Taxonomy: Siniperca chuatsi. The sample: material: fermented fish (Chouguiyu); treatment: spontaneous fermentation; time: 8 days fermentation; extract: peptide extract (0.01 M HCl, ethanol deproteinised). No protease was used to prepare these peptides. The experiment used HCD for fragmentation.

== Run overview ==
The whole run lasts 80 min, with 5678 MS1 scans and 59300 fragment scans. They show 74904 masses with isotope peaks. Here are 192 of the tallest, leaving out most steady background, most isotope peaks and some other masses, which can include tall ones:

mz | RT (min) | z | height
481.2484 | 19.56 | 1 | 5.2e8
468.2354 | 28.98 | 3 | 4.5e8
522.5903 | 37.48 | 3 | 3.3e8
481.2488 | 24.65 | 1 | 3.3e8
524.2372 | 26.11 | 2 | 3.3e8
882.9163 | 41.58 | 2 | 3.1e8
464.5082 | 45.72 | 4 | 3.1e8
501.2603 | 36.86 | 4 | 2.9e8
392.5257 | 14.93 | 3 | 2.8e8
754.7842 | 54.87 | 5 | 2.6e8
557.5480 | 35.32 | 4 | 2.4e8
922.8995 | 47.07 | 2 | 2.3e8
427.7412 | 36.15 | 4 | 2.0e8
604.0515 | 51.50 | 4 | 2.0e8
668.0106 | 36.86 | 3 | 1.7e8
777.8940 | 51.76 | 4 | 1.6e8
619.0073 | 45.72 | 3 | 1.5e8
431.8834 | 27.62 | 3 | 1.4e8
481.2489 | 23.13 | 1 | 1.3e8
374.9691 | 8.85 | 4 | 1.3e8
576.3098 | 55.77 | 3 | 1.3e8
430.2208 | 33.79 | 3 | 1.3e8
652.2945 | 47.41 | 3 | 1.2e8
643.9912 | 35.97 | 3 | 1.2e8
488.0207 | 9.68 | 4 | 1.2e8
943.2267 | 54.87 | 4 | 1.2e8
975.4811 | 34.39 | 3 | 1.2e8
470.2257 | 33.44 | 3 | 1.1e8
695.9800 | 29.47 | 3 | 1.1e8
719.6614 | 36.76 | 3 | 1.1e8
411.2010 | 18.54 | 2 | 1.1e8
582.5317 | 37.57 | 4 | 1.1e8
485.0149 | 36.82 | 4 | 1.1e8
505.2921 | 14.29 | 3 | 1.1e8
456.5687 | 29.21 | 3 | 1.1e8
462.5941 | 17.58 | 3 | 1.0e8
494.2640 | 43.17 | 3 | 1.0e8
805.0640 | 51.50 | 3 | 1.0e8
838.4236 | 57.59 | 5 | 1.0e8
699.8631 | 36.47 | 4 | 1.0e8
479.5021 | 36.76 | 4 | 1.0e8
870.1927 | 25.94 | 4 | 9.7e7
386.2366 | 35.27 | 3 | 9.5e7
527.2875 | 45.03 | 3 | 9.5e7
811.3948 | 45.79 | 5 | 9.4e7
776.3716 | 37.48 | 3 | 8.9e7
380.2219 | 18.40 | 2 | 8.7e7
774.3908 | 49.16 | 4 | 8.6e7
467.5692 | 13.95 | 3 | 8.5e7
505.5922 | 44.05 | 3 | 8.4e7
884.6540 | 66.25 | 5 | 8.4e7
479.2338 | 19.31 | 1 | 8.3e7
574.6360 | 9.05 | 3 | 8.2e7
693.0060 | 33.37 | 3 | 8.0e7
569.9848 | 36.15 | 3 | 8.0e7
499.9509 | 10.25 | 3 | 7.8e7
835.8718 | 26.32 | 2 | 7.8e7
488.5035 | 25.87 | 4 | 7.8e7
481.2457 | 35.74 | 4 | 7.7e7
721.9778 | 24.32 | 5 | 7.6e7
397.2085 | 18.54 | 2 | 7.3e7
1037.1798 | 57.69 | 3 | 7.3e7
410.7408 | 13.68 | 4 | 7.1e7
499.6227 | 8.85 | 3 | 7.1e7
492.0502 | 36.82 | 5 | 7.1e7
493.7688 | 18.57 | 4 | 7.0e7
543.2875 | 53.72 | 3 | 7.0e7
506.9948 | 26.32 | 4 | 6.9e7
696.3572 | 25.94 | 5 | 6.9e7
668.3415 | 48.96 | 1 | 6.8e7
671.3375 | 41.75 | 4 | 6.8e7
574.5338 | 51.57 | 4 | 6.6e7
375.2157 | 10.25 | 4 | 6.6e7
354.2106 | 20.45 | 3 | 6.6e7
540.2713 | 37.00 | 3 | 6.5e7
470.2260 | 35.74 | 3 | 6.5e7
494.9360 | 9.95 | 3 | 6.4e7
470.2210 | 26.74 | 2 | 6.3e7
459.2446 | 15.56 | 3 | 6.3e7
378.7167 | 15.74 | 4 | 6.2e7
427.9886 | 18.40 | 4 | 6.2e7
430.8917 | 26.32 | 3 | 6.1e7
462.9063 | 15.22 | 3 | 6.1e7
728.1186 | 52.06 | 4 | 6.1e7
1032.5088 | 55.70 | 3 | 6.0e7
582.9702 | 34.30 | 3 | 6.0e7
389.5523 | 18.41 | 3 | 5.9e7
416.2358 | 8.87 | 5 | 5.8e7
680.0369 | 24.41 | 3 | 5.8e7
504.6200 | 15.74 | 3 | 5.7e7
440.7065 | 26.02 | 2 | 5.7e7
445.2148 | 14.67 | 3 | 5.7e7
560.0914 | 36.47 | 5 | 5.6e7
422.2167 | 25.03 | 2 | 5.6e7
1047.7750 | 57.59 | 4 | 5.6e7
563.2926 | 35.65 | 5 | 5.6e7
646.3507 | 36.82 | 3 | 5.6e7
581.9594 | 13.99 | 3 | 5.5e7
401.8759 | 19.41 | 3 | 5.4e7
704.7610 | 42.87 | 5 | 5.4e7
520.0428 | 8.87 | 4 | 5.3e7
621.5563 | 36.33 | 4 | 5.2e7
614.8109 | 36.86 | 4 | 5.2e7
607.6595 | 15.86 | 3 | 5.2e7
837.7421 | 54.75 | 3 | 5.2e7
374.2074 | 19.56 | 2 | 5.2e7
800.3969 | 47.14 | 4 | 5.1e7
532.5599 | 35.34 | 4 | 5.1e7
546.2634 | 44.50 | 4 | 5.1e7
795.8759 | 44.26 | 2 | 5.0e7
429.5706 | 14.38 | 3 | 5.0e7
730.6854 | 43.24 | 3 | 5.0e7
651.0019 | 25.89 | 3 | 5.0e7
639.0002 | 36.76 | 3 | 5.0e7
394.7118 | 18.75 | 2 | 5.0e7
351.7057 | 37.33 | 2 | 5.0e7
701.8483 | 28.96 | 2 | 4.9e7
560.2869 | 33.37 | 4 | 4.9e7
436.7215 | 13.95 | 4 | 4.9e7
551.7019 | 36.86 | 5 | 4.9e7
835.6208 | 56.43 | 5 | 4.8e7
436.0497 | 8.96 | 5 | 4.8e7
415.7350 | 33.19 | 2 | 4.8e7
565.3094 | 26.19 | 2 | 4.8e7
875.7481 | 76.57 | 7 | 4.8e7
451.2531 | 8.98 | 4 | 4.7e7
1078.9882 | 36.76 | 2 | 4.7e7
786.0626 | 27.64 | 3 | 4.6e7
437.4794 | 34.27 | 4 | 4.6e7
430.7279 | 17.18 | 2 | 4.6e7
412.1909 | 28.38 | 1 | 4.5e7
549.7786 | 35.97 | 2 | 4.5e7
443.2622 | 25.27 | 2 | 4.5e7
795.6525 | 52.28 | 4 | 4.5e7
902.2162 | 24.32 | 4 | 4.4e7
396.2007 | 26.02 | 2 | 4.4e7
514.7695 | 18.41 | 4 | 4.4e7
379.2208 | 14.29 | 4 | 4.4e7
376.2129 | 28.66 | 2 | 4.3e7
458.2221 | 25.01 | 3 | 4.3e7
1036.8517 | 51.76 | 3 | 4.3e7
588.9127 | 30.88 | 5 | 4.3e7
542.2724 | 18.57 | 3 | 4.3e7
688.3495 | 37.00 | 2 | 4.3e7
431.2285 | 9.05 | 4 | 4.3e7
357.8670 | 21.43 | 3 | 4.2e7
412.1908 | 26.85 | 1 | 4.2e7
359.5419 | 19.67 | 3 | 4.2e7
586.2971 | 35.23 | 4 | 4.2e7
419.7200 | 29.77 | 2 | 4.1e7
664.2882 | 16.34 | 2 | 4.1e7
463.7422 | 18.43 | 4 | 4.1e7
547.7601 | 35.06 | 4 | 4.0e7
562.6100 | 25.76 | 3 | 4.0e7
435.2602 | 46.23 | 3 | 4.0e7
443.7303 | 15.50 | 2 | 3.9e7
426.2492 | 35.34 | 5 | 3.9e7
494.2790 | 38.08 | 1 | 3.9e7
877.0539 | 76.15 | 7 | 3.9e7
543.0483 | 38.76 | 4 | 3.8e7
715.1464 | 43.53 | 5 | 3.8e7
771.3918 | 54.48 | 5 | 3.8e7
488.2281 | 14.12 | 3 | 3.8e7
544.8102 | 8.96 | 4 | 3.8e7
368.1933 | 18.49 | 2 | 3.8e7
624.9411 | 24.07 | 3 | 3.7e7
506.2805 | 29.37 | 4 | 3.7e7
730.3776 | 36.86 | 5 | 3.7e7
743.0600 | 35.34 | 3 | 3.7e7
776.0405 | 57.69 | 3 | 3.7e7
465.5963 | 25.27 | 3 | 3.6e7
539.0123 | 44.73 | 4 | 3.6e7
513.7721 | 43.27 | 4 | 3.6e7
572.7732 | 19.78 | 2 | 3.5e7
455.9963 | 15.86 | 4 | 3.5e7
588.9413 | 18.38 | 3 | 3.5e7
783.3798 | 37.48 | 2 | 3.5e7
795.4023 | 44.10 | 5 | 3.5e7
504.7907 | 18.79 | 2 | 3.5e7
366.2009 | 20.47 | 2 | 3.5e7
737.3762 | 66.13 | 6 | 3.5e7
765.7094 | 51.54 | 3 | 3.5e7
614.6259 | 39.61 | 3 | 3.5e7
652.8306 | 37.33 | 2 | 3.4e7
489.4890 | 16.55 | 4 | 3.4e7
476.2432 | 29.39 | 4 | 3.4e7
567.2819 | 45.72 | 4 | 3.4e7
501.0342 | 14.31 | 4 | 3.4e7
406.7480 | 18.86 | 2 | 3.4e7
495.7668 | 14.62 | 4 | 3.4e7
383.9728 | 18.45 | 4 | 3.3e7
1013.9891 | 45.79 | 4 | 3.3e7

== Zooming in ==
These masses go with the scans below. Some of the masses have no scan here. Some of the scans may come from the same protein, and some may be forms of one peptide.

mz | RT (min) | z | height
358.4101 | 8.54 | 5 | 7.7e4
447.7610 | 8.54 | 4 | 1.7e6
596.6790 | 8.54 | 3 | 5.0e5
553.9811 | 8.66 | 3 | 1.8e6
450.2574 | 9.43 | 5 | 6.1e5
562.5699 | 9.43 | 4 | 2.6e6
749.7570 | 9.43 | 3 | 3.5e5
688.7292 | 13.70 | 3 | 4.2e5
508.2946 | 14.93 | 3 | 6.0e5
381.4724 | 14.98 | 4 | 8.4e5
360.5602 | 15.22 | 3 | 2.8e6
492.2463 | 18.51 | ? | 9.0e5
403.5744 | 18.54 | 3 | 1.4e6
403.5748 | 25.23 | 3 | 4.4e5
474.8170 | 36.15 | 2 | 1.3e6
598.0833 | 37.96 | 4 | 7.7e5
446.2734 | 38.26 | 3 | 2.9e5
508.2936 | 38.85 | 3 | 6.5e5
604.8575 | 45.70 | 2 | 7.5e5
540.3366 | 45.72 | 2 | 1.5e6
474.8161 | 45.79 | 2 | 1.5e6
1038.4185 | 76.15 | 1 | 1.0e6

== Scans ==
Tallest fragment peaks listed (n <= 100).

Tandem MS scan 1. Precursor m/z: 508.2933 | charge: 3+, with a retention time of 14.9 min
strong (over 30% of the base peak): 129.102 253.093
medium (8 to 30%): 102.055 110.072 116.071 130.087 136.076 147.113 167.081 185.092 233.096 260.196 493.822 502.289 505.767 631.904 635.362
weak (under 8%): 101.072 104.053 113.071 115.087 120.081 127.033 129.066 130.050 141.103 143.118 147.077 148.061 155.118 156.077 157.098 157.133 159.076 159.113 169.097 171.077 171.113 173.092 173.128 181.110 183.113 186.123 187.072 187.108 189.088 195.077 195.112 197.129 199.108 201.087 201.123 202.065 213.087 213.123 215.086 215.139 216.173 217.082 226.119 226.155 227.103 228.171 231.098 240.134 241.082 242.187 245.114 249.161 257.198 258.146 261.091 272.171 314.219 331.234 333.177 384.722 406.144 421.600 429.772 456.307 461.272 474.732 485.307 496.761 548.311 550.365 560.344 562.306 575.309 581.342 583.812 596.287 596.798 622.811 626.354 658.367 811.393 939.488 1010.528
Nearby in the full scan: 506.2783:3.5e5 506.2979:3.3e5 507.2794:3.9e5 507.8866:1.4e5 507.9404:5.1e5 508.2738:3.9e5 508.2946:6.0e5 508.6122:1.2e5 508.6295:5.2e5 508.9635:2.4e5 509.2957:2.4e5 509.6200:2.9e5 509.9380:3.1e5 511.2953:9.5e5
Top candidate: EMYLKGKLVKKEG (confidence 99%)
Explained peaks: a1 at 102.055 | imm M at 104.053 | imm Y at 136.076 | y2-H2O at 187.072 | a2 at 233.096 | b2 at 261.091 | y3 at 333.177 | b3-H2O at 406.144 | y11^3 at 421.600 | y8^2 at 429.772 | y4 at 461.272 | y9-NH3^2 at 485.307 | y9^2 at 493.822 | precursor-H2O^3 at 502.289 | y10^2 at 550.365 | y5 at 560.344 | y11^2 at 631.904

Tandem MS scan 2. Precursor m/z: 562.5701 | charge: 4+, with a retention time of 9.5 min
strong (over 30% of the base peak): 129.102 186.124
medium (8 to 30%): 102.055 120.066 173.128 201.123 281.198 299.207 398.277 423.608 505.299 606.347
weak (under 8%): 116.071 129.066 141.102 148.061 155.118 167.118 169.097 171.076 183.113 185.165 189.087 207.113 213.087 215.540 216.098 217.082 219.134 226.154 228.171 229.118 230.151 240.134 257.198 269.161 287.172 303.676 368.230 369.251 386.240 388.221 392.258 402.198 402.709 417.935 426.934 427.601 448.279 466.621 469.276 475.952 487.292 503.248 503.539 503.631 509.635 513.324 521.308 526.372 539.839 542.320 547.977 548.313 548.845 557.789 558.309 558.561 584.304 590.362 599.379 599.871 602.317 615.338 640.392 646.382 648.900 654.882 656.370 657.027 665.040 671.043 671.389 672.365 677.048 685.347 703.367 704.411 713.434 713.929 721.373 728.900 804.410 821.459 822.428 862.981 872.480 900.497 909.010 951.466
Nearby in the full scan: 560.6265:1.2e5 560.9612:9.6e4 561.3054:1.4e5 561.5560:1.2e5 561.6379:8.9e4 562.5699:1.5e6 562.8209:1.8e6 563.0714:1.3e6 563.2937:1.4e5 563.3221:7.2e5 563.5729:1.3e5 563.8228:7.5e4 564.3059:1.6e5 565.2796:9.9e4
Top candidate: GKLVKKEGGKATVETDTGKTVT (confidence 99%)
Explained peaks: y1-H2O at 102.055 | y1 at 120.066 | b3-H2O^2 at 141.102 | b2-NH3 at 169.097 | b2 at 186.124 | internal-TD-CO at 189.087 | y2-H2O at 201.123 | internal-TD at 217.082 | y2 at 219.134 | internal-VK at 228.171 | internal-VE at 229.118 | internal-KT at 230.151 | internal-KK at 257.198 | internal-TGK-H2O at 269.161 | b3-H2O at 281.198 | internal-TGK at 287.172 | b3 at 299.207 | y6^2 at 303.676 | internal-KKE-H2O at 368.230 | internal-KKE at 386.240 | internal-TGKT at 388.221 | b7^2 at 392.258 | b4 at 398.277 | internal-DTGK at 402.198 | y8-H2O^2 at 402.709 | y4 at 448.279 | b14^3 at 475.952 | y5-H2O at 487.292 | y5 at 505.299 | b15^3 at 509.635 | b10^2 at 513.324 | b5 at 526.372 | b11-H2O^2 at 539.839 | b16^3 at 547.977 | y21^4 at 548.313 | b11^2 at 548.845 | precursor-NH3^4 at 558.309 | precursor-NH3^4 isotope at 558.561 | b12-H2O^2 at 590.362 | y6 at 606.347 | b13-NH3^2 at 640.392 | b13^2 at 648.900 | b20^3 at 677.048 | y7-H2O at 703.367 | y7 at 721.373 | y8-H2O at 804.410 | b16^2 at 821.459 | y8 at 822.428 | b17-H2O^2 at 862.981 | b18^2 at 900.497 | y9 at 951.466

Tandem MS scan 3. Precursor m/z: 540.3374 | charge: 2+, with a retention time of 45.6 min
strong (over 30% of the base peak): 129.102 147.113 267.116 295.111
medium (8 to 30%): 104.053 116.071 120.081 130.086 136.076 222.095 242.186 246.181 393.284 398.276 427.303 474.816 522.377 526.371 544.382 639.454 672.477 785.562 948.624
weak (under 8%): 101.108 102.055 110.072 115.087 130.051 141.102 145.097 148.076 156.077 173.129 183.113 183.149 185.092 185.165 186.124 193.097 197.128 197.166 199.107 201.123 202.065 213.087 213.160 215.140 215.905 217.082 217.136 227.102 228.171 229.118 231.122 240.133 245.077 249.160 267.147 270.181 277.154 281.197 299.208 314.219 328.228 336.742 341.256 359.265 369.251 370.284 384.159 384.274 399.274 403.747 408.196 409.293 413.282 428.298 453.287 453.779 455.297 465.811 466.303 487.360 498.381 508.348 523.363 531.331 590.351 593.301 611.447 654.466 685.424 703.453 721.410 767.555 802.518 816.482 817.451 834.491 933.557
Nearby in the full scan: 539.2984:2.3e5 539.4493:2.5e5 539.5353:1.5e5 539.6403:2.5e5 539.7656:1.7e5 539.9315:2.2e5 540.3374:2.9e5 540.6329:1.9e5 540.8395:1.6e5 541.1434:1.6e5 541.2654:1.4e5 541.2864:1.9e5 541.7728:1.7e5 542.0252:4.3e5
Top candidate: MYLKGKLVK (confidence 99%)
Explained peaks: imm K at 101.108 | imm M at 104.053 | y1-H2O at 129.102 | y1-NH3 at 130.086 | imm Y at 136.076 | y1 at 147.113 | internal-LV-CO at 185.165 | internal-KG at 186.124 | internal-LV at 213.160 | y2-H2O at 228.171 | internal-LK at 242.186 | y2 at 246.181 | internal-YL-CO at 249.160 | a2 at 267.116 | internal-YL at 277.154 | b2 at 295.111 | internal-LKG at 299.208 | internal-KGK at 314.219 | y6-NH3^2 at 328.228 | y6^2 at 336.742 | y3-H2O at 341.256 | y3 at 359.265 | y7^2 at 393.284 | internal-GKLV at 398.276 | b3 at 408.196 | internal-LKGK at 427.303 | y8-NH3^2 at 466.303 | y8^2 at 474.816 | y4 at 487.360 | precursor-H2O^2 at 531.331 | y5 at 544.382 | y6 at 672.477 | b6 at 721.410 | y7 at 785.562 | b7-H2O at 816.482 | b7 at 834.491 | b8 at 933.557 | y8 at 948.624

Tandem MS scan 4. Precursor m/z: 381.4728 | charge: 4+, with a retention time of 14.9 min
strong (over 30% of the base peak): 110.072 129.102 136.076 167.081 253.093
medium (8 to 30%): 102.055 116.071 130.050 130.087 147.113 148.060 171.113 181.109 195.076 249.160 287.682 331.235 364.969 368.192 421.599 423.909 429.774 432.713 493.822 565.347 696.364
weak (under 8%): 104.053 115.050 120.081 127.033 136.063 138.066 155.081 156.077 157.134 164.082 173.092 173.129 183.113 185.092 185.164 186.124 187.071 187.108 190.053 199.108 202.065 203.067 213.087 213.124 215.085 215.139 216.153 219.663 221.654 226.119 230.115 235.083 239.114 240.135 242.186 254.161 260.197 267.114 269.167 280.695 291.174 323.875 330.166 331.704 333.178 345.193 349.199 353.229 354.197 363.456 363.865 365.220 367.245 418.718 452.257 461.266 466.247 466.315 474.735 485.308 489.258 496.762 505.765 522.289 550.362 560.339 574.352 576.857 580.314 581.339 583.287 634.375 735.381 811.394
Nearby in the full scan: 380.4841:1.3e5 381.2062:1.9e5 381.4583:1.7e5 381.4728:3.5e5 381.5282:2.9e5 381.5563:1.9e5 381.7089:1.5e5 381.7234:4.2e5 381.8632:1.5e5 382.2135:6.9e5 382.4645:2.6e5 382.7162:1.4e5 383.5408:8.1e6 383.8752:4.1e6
Same neutral mass as scan 1, in a different charge state and at about the same time. The peaks in common include scan 1's y3, y5, y8^2, y9^2, y10^2 and y11^3.
Top candidate: EMYLKGKLVKKEG (confidence 99%)
Explained peaks: a1 at 102.055 | imm M at 104.053 | imm Y at 136.076 | y2-H2O at 187.071 | y3 at 333.178 | y10^3 at 367.245 | y11^3 at 421.599 | y8^2 at 429.774 | y9-NH3^2 at 485.308 | y9^2 at 493.822 | y10^2 at 550.362 | y5 at 560.339

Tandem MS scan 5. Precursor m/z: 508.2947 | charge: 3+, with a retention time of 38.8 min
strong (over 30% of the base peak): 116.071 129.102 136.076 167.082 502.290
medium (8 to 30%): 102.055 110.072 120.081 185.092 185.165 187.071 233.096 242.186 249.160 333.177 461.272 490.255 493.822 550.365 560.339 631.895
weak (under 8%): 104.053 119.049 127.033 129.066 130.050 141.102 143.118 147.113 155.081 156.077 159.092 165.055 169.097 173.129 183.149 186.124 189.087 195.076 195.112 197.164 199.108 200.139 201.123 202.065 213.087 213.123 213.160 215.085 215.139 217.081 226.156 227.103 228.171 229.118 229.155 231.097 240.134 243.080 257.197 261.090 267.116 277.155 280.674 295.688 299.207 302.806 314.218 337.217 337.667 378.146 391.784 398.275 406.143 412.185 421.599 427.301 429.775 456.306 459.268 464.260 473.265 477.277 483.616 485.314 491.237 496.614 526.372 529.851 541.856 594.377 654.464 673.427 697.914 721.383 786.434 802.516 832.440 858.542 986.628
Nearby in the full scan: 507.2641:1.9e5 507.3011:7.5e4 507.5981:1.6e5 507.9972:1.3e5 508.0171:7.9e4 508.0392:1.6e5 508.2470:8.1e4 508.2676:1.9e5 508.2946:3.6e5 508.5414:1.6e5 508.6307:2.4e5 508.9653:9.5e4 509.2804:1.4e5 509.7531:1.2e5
The same neutral mass as scan 4, in a different charge state, but 24 min later. Recurring here: scan 4's y3, y5, y8^2, y9^2, y10^2 and y11^3.
Top candidate: EMYLKGKLVKKEG (confidence 99%)
Explained peaks: a1 at 102.055 | imm M at 104.053 | imm Y at 136.076 | y2-H2O at 187.071 | a2 at 233.096 | b2-H2O at 243.080 | b2 at 261.090 | y5^2 at 280.674 | internal-LKG at 299.207 | internal-KGK at 314.218 | y3 at 333.177 | y6^2 at 337.217 | internal-GKLV at 398.275 | b3-H2O at 406.143 | y11^3 at 421.599 | internal-LKGK at 427.301 | y8^2 at 429.775 | y4 at 461.272 | b8-H2O^2 at 473.265 | y9^2 at 493.822 | precursor-H2O^3 at 502.290 | y10-NH3^2 at 541.856 | y10^2 at 550.365 | y5 at 560.339 | y11^2 at 631.895 | y6 at 673.427 | b7-H2O at 832.440 | y8 at 858.542 | y9 at 986.628

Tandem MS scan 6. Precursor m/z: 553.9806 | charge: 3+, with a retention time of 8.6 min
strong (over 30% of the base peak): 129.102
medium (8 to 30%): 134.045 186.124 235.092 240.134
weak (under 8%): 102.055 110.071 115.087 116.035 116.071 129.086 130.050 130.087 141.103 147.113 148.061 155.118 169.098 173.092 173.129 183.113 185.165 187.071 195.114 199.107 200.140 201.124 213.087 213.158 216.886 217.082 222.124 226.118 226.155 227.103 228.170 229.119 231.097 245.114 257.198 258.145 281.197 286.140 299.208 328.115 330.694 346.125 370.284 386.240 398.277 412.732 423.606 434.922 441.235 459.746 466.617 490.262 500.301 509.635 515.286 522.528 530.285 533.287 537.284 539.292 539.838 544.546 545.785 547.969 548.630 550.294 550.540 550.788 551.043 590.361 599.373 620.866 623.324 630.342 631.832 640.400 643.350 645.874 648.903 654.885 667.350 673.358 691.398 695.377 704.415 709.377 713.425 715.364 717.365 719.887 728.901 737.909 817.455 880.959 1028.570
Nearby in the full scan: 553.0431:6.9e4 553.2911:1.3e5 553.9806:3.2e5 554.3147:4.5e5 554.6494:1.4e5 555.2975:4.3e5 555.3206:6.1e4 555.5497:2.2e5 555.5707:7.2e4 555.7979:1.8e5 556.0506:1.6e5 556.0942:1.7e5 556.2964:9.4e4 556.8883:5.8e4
Against scan 2, the neutral mass is about 587.33 Da lighter. Shared peaks include that scan's b2, b3, b4 and b13^2. Shifted by that mass: that scan's y7 to 134.045 (y1 here), y8 to 235.092 (y2 here).
Top candidate: GKLVKKEGGKATVETD (confidence 90%)
Explained peaks: imm E at 102.055 | y1-H2O at 116.035 | y1 at 134.045 | b3-H2O^2 at 141.103 | b2-NH3 at 169.098 | b2 at 186.124 | y2-H2O at 217.082 | y2 at 235.092 | b3-H2O at 281.197 | b3 at 299.208 | y3-H2O at 346.125 | a4 at 370.284 | internal-KKE at 386.240 | b4 at 398.277 | b11-H2O^2 at 539.838 | b12-H2O^2 at 590.361 | b12^2 at 599.373 | y12-NH3^2 at 623.324 | y12^2 at 631.832 | b13^2 at 648.903 | b14-H2O^2 at 704.415 | b14^2 at 713.425 | y14-H2O^2 at 728.901 | y14^2 at 737.909

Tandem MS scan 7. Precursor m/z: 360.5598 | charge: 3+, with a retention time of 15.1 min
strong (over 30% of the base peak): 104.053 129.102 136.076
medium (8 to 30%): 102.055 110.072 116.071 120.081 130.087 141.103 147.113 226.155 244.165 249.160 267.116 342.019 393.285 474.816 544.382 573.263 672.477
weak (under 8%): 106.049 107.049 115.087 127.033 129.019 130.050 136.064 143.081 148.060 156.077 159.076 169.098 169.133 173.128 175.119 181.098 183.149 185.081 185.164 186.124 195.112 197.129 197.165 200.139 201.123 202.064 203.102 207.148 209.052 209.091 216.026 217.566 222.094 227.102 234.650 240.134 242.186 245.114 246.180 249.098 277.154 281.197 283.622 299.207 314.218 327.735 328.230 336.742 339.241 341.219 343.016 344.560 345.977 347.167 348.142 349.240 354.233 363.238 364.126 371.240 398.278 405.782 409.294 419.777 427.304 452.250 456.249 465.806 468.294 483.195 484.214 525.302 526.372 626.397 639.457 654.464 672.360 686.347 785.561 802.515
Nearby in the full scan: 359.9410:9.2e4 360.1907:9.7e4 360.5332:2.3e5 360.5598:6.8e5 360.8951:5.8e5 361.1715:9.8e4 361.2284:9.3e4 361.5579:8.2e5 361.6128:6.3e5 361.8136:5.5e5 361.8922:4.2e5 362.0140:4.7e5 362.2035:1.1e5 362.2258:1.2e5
Same neutral mass as scan 3, in a different charge state, but 30 min earlier. The peaks in common include that scan's y1, y2, y5, y6, y6^2, y7, y7^2 and y8^2.
Top candidate: MYLKGKLVK (confidence 99%)
Explained peaks: imm M at 104.053 | y1-H2O at 129.102 | y1-NH3 at 130.087 | imm Y at 136.076 | y1 at 147.113 | y2 at 246.180 | a2 at 267.116 | internal-LKG at 299.207 | internal-KGK at 314.218 | y6-NH3^2 at 328.230 | y6^2 at 336.742 | y7^2 at 393.285 | internal-GKLV at 398.278 | internal-LKGK at 427.304 | y8^2 at 474.816 | y5 at 544.382 | y6 at 672.477 | y7 at 785.561

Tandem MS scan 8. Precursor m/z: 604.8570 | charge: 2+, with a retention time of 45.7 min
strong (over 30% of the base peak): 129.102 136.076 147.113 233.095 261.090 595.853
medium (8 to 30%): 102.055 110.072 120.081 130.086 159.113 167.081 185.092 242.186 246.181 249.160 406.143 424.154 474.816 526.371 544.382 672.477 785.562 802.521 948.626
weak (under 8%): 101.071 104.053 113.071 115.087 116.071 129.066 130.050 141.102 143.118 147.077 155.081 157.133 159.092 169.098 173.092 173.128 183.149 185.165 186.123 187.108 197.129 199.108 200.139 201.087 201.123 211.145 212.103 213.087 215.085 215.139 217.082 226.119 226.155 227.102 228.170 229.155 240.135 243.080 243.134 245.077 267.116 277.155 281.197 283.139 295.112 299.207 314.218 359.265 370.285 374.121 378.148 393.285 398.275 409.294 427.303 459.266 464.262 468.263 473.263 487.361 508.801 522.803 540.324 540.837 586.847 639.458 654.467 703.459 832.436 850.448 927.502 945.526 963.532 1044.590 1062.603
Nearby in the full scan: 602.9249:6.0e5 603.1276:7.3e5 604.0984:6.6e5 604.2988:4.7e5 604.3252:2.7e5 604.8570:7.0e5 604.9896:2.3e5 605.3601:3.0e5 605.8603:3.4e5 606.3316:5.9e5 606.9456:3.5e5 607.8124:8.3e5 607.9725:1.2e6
Against scan 3, the neutral mass is about 129.04 Da heavier. Shared peaks include that scan's y3, y4, y5, y6, y7, y7^2, y8 and y8^2. Shifted by that mass: scan 3's b2 to 424.154 (b3 here), b6 to 850.448 (b7 here), b7 to 963.532 (b8 here), b8 to 1062.603 (b9 here).
Top candidate: EMYLKGKLVK (confidence 99%)
Explained peaks: a1 at 102.055 | imm M at 104.053 | y1-H2O at 129.102 | y1-NH3 at 130.086 | imm Y at 136.076 | y1 at 147.113 | internal-KG at 186.123 | y2-H2O at 228.170 | y2-NH3 at 229.155 | a2 at 233.095 | internal-LK at 242.186 | b2-H2O at 243.080 | y2 at 246.181 | internal-YL-CO at 249.160 | b2 at 261.090 | internal-MY-CO at 267.116 | internal-YL at 277.155 | internal-MY at 295.112 | internal-LKG at 299.207 | internal-KGK at 314.218 | y3 at 359.265 | y7^2 at 393.285 | internal-GKLV at 398.275 | b3-H2O at 406.143 | b3 at 424.154 | internal-LKGK at 427.303 | b8-H2O^2 at 473.263 | y8^2 at 474.816 | y4 at 487.361 | b9-H2O^2 at 522.803 | y5 at 544.382 | precursor-H2O^2 at 595.853 | y6 at 672.477 | y7 at 785.562 | b7-H2O at 832.436 | b7 at 850.448 | b8-H2O at 945.526 | y8 at 948.626 | b8 at 963.532 | b9-H2O at 1044.590 | b9 at 1062.603

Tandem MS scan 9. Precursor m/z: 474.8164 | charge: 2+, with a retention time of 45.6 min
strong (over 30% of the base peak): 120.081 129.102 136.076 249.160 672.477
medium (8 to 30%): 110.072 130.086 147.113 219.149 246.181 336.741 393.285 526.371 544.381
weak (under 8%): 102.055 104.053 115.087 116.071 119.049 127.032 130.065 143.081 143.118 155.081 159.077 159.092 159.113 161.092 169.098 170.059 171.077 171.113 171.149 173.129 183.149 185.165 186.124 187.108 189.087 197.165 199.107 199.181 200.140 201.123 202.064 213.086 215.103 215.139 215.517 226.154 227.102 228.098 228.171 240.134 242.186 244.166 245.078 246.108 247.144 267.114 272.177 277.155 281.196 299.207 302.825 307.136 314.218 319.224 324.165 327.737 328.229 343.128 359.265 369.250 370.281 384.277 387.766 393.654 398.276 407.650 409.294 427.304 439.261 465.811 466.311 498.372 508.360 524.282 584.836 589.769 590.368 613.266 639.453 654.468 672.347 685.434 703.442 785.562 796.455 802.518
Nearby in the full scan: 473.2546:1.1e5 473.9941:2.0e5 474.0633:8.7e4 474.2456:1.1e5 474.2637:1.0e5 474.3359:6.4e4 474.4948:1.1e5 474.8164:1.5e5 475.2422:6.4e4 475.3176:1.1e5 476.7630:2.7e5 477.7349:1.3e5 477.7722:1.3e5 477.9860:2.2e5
Compared with scan 7, the neutral mass is about 131.04 Da lighter. Recurring here: that scan's y1, y2, y5, y6, y6^2, y7 and y7^2.
Top candidate: YLKGKLVK (confidence 99%)
Explained peaks: y1-H2O at 129.102 | y1-NH3 at 130.086 | imm Y at 136.076 | y1 at 147.113 | internal-KG at 186.124 | y2-H2O at 228.171 | internal-LK at 242.186 | y2 at 246.181 | a2 at 249.160 | b2 at 277.155 | internal-LKG at 299.207 | internal-KGK at 314.218 | y6-NH3^2 at 328.229 | y6^2 at 336.741 | y3 at 359.265 | y7^2 at 393.285 | internal-GKLV at 398.276 | internal-LKGK at 427.304 | precursor-H2O^2 at 465.811 | precursor-H2O^2 isotope at 466.311 | y5 at 544.381 | b5 at 590.368 | y6 at 672.477 | b6-H2O at 685.434 | y7 at 785.562 | b7 at 802.518

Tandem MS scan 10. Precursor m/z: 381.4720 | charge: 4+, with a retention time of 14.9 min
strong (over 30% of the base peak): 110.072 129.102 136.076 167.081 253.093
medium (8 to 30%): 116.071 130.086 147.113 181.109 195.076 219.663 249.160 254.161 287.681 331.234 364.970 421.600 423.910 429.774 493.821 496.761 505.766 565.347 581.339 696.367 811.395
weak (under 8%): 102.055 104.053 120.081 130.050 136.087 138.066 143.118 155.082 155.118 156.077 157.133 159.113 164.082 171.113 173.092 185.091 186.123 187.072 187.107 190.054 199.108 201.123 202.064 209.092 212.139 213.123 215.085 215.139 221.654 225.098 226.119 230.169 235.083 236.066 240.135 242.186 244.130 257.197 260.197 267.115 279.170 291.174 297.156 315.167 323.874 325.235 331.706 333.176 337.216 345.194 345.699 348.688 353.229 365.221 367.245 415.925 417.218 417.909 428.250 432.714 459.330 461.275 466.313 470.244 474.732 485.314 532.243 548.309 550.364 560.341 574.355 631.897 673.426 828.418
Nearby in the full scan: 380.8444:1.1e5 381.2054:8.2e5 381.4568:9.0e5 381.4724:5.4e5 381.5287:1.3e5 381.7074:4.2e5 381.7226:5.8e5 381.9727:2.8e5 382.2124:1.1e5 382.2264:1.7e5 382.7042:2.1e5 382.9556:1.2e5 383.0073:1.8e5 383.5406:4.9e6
Same neutral mass as scan 1, at another charge and at about the same time. The peaks in common include scan 1's y3, y4, y5, y8^2, y9^2, y10^2, y11^2 and y11^3.
Top candidate: EMYLKGKLVKKEG (confidence 99%)
Explained peaks: a1 at 102.055 | imm M at 104.053 | imm Y at 136.076 | y2-H2O at 187.072 | y3-H2O at 315.167 | y3 at 333.176 | y6^2 at 337.216 | y10^3 at 367.245 | b7-NH3^2 at 417.218 | y11^3 at 421.600 | y8^2 at 429.774 | y4 at 461.275 | y9-NH3^2 at 485.314 | y9^2 at 493.821 | y10^2 at 550.364 | y5 at 560.341 | y11^2 at 631.897 | y6 at 673.426

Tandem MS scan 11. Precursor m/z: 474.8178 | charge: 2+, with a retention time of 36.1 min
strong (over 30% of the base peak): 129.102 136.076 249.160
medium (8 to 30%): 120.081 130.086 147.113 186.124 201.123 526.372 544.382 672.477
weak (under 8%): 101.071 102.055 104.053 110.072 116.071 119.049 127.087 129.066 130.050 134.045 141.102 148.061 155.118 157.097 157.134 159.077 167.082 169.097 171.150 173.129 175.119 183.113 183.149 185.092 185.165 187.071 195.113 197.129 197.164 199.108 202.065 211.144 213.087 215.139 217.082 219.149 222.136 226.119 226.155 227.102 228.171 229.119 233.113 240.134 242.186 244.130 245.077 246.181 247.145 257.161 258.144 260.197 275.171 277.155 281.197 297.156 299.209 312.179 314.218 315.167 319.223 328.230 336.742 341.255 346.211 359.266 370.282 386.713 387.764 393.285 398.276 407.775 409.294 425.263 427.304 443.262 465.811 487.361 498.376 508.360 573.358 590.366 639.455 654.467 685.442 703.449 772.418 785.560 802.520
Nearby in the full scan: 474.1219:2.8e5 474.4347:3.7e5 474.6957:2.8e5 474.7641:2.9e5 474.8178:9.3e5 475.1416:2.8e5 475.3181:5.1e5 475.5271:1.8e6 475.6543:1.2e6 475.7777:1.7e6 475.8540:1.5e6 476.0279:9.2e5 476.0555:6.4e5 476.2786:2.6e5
Same precursor as scan 9, but 9 min earlier. The peaks in common include that scan's y1, y2, y3, y5, y6, y6^2, y7 and y7^2.
Top candidate: YLKGKLVK (confidence 99%)
Explained peaks: y1-H2O at 129.102 | y1-NH3 at 130.086 | imm Y at 136.076 | y1 at 147.113 | internal-KG at 186.124 | y2-H2O at 228.171 | internal-LK at 242.186 | y2 at 246.181 | a2 at 249.160 | b2 at 277.155 | internal-LKG at 299.209 | internal-KGK at 314.218 | y6-NH3^2 at 328.230 | y6^2 at 336.742 | y3-H2O at 341.255 | y3 at 359.266 | y7^2 at 393.285 | internal-GKLV at 398.276 | internal-LKGK at 427.304 | precursor-H2O^2 at 465.811 | y4 at 487.361 | y5 at 544.382 | b5 at 590.366 | y6 at 672.477 | b6-H2O at 685.442 | b6 at 703.449 | y7 at 785.560 | b7 at 802.520

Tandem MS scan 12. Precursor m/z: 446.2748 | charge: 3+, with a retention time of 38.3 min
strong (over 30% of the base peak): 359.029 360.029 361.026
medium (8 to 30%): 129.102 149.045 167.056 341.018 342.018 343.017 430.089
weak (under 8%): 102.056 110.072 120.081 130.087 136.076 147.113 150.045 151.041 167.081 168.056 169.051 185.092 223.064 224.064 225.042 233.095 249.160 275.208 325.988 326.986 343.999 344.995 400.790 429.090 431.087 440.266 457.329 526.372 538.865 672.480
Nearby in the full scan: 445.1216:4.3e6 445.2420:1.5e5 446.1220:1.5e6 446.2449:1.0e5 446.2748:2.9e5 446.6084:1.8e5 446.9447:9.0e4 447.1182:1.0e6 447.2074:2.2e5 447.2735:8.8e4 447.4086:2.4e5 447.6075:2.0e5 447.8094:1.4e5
Against scan 8, the neutral mass is about 128.10 Da heavier. The peaks in common include that scan's y1. Moved by the same mass, divided by the ion's charge: that scan's y5 to 672.480 (y6 here), y7^2 to 457.329 (y8^2 here), y8^2 to 538.865 (y9^2 here).
Top candidate: EMYLKGKLVKK (confidence 90%)
Explained peaks: a1 at 102.056 | y1-H2O at 129.102 | y1-NH3 at 130.087 | imm Y at 136.076 | y1 at 147.113 | a2 at 233.095 | y2 at 275.208 | y7^2 at 400.790 | precursor-H2O^3 at 440.266 | y8^2 at 457.329 | y9^2 at 538.865 | y6 at 672.480

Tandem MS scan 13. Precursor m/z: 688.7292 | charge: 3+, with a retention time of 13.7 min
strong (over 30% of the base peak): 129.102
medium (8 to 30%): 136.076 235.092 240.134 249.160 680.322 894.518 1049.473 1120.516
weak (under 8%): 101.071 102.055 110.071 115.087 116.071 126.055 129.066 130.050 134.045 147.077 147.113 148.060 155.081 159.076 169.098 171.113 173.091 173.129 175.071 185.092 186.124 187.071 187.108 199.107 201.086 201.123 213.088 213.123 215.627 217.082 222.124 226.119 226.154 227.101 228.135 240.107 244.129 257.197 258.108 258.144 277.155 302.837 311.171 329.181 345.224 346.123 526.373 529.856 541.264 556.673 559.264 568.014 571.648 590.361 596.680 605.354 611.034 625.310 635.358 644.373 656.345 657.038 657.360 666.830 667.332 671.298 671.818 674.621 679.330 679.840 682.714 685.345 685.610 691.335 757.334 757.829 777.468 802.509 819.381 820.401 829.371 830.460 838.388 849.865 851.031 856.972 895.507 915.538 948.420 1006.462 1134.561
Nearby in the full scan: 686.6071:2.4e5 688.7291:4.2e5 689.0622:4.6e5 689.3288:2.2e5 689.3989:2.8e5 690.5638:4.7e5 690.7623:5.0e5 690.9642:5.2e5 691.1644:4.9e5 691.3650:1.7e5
Compared with scan 6, this peptide measures about 404.25 Da heavier. Shared peaks include scan 6's y1 and y2. Moved by the same mass, divided by the ion's charge: scan 6's b2 to 590.361 (b5 here), b4 to 802.509 (b7 here), b13^2 to 851.031 (b16^2 here), b14^2 to 915.538 (b17^2 here).
Top candidate: YLKGKLVKKEGGKATVETD (confidence 99%)
Explained peaks: imm E at 102.055 | y1 at 134.045 | imm Y at 136.076 | y2-H2O at 217.082 | y2 at 235.092 | a2 at 249.160 | b2 at 277.155 | y3-H2O at 346.123 | b9^2 at 529.856 | y11-NH3^2 at 559.264 | b5 at 590.361 | y17^3 at 596.680 | precursor-H2O^3 at 682.714 | b7 at 802.509 | y8 at 820.401 | y16^2 at 830.460 | b16^2 at 851.031 | y17^2 at 894.518 | b17^2 at 915.538 | y10 at 1006.462 | y11 at 1134.561

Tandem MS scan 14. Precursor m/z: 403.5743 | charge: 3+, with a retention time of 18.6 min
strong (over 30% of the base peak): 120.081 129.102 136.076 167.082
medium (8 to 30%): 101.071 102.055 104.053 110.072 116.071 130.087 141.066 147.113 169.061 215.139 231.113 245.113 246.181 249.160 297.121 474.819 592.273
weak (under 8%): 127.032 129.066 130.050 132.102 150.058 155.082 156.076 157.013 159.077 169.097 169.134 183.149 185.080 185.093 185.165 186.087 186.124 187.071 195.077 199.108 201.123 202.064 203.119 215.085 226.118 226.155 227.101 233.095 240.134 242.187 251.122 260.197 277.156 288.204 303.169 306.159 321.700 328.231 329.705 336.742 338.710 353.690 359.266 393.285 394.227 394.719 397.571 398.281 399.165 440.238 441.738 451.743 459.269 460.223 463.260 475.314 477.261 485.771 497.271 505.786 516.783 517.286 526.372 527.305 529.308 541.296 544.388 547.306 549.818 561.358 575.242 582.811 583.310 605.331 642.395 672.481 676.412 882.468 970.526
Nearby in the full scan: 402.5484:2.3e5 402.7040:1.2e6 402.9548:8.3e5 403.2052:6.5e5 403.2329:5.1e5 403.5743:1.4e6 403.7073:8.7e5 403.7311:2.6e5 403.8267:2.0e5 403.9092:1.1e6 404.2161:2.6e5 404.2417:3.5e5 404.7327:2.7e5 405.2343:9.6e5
Same neutral mass as scan 8, at another charge, but 27 min earlier. Recurring here: scan 8's y1, y2, y3, y5, y6, y7^2 and y8^2.
Top candidate: EMYLKGKLVK (confidence 99%)
Explained peaks: a1 at 102.055 | imm M at 104.053 | y1-H2O at 129.102 | y1-NH3 at 130.087 | imm Y at 136.076 | y1 at 147.113 | a2 at 233.095 | y2 at 246.181 | y6-NH3^2 at 328.231 | y6^2 at 336.742 | y3 at 359.266 | y7^2 at 393.285 | precursor-H2O^3 at 397.571 | y8^2 at 474.819 | y5 at 544.388 | y6 at 672.481

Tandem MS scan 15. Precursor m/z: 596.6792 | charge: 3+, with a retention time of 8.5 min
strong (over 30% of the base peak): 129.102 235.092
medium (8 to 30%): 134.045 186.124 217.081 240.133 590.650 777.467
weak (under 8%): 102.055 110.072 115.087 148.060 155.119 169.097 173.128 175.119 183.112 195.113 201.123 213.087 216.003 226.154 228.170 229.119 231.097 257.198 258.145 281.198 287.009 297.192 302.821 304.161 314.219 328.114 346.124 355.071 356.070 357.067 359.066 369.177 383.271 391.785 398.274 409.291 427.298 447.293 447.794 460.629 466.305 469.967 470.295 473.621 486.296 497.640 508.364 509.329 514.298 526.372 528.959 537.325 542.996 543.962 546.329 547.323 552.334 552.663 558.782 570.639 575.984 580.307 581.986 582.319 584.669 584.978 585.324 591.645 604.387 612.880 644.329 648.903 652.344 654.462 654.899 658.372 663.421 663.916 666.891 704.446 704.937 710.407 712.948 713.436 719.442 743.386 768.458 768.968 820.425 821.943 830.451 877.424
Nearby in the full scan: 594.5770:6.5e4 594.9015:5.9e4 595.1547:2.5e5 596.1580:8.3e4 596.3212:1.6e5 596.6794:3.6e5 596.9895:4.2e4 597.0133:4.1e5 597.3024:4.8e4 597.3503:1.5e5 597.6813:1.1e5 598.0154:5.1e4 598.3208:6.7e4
Relative to scan 6, this peptide measures about 128.10 Da heavier. Recurring here: scan 6's y1 and y2. Shifted by that mass, divided by the ion's charge: that scan's b2 to 314.219 (b3 here), b3 to 427.298 (b4 here), b4 to 526.372 (b5 here), b12^2 to 663.421 (b13^2 here), b13^2 to 712.948 (b14^2 here).
Top candidate: KGKLVKKEGGKATVETD (confidence 99%)
Explained peaks: imm E at 102.055 | y1 at 134.045 | b2-NH3 at 169.097 | b2 at 186.124 | y2-H2O at 217.081 | y2 at 235.092 | b3-NH3 at 297.192 | b3 at 314.219 | y3-H2O at 346.124 | b7-NH3^2 at 383.271 | b7^2 at 391.785 | internal-GKLV at 398.274 | b4-H2O at 409.291 | b4 at 427.298 | b8-NH3^2 at 447.794 | b5-H2O at 508.364 | b5 at 526.372 | y11-H2O^2 at 558.782 | b12-NH3^2 at 604.387 | b6 at 654.462 | b13-NH3^2 at 654.899 | b13^2 at 663.421 | b13^2 isotope at 663.916 | b14-NH3^2 at 704.446 | b14^2 at 712.948 | b15-H2O^2 at 768.458 | b15-NH3^2 at 768.968 | b15^2 at 777.467 | y16-NH3^2 at 821.943 | y9 at 877.424

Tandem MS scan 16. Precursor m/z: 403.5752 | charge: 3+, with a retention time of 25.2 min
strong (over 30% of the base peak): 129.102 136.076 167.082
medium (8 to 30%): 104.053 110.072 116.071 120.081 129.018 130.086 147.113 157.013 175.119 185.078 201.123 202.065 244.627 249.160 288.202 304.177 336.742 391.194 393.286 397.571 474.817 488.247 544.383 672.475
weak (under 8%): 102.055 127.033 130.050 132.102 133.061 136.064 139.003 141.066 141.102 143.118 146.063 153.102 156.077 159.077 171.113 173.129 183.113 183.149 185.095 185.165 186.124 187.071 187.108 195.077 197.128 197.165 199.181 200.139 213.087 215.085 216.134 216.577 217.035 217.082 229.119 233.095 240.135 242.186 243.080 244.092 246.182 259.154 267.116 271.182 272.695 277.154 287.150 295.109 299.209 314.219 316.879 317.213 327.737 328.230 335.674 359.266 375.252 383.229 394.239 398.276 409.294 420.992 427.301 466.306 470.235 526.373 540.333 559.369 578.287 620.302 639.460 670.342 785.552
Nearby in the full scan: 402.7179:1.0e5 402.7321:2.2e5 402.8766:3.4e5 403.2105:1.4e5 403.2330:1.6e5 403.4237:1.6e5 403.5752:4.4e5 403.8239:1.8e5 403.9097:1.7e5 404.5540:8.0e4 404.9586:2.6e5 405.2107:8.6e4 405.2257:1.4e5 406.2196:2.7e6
Same precursor as scan 14, but 7 min later. The peaks in common include that scan's y1, y2, y3, y5, y6, y6^2, y7^2 and y8^2.
Top candidate: EMYLKGKLVK (confidence 99%)
Explained peaks: a1 at 102.055 | imm M at 104.053 | y1-H2O at 129.102 | y1-NH3 at 130.086 | imm Y at 136.076 | y1 at 147.113 | a2 at 233.095 | b2-H2O at 243.080 | y2 at 246.182 | y5^2 at 272.695 | internal-LKG at 299.209 | internal-KGK at 314.219 | y8^3 at 316.879 | y8^3 isotope at 317.213 | y6-NH3^2 at 328.230 | y6^2 at 336.742 | y3 at 359.266 | y7^2 at 393.286 | precursor-H2O^3 at 397.571 | internal-GKLV at 398.276 | internal-LKGK at 427.301 | y8-NH3^2 at 466.306 | y8^2 at 474.817 | y9^2 at 540.333 | y5 at 544.383 | y6 at 672.475 | y7 at 785.552

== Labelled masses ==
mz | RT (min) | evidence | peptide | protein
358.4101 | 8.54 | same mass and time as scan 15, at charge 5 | KGKLVKKEGGKATVETD | Fast skeletal muscle myosin heavy chain isoform 3 (G0YU50)
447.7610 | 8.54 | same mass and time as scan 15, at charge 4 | KGKLVKKEGGKATVETD | Fast skeletal muscle myosin heavy chain isoform 3 (G0YU50)
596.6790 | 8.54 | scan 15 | KGKLVKKEGGKATVETD | Fast skeletal muscle myosin heavy chain isoform 3 (G0YU50)
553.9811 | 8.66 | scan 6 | GKLVKKEGGKATVETD | Fast skeletal muscle myosin heavy chain isoform 3 (G0YU50)
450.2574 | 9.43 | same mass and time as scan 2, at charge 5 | GKLVKKEGGKATVETDTGKTVT | Fast skeletal muscle myosin heavy chain isoform 3 (G0YU50)
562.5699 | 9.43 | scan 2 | GKLVKKEGGKATVETDTGKTVT | Fast skeletal muscle myosin heavy chain isoform 3 (G0YU50)
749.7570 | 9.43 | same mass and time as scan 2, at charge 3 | GKLVKKEGGKATVETDTGKTVT | Fast skeletal muscle myosin heavy chain isoform 3 (G0YU50)
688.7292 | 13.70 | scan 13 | YLKGKLVKKEGGKATVETD | Fast skeletal muscle myosin heavy chain isoform 3 (G0YU50)
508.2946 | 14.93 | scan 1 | EMYLKGKLVKKEG | Fast skeletal muscle myosin heavy chain isoform 3 (G0YU50)
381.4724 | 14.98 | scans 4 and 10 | EMYLKGKLVKKEG | Fast skeletal muscle myosin heavy chain isoform 3 (G0YU50)
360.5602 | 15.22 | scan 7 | MYLKGKLVK | Fast skeletal muscle myosin heavy chain isoform 3 (G0YU50)
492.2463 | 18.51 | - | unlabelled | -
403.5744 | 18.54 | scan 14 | EMYLKGKLVK | Fast skeletal muscle myosin heavy chain isoform 3 (G0YU50)
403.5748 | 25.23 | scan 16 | EMYLKGKLVK | Fast skeletal muscle myosin heavy chain isoform 3 (G0YU50)
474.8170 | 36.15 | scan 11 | YLKGKLVK | Fast skeletal muscle myosin heavy chain isoform 3 (G0YU50)
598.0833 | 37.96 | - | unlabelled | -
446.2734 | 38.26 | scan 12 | EMYLKGKLVKK | Fast skeletal muscle myosin heavy chain isoform 3 (G0YU50)
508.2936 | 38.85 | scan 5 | EMYLKGKLVKKEG | Fast skeletal muscle myosin heavy chain isoform 3 (G0YU50)
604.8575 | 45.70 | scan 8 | EMYLKGKLVK | Fast skeletal muscle myosin heavy chain isoform 3 (G0YU50)
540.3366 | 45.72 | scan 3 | MYLKGKLVK | Fast skeletal muscle myosin heavy chain isoform 3 (G0YU50)
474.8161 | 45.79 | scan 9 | YLKGKLVK | Fast skeletal muscle myosin heavy chain isoform 3 (G0YU50)
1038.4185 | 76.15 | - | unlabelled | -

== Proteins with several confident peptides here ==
- Scans 1, 2, 3, 4, 5, 6, 7, 8, 9, 10, 11, 12, 13, 14, 15 and 16: 9 peptides of Fast skeletal muscle myosin heavy chain isoform 3 (G0YU50, Siniperca chuatsi). These scans cover residues 45-71 of its 1937 residues.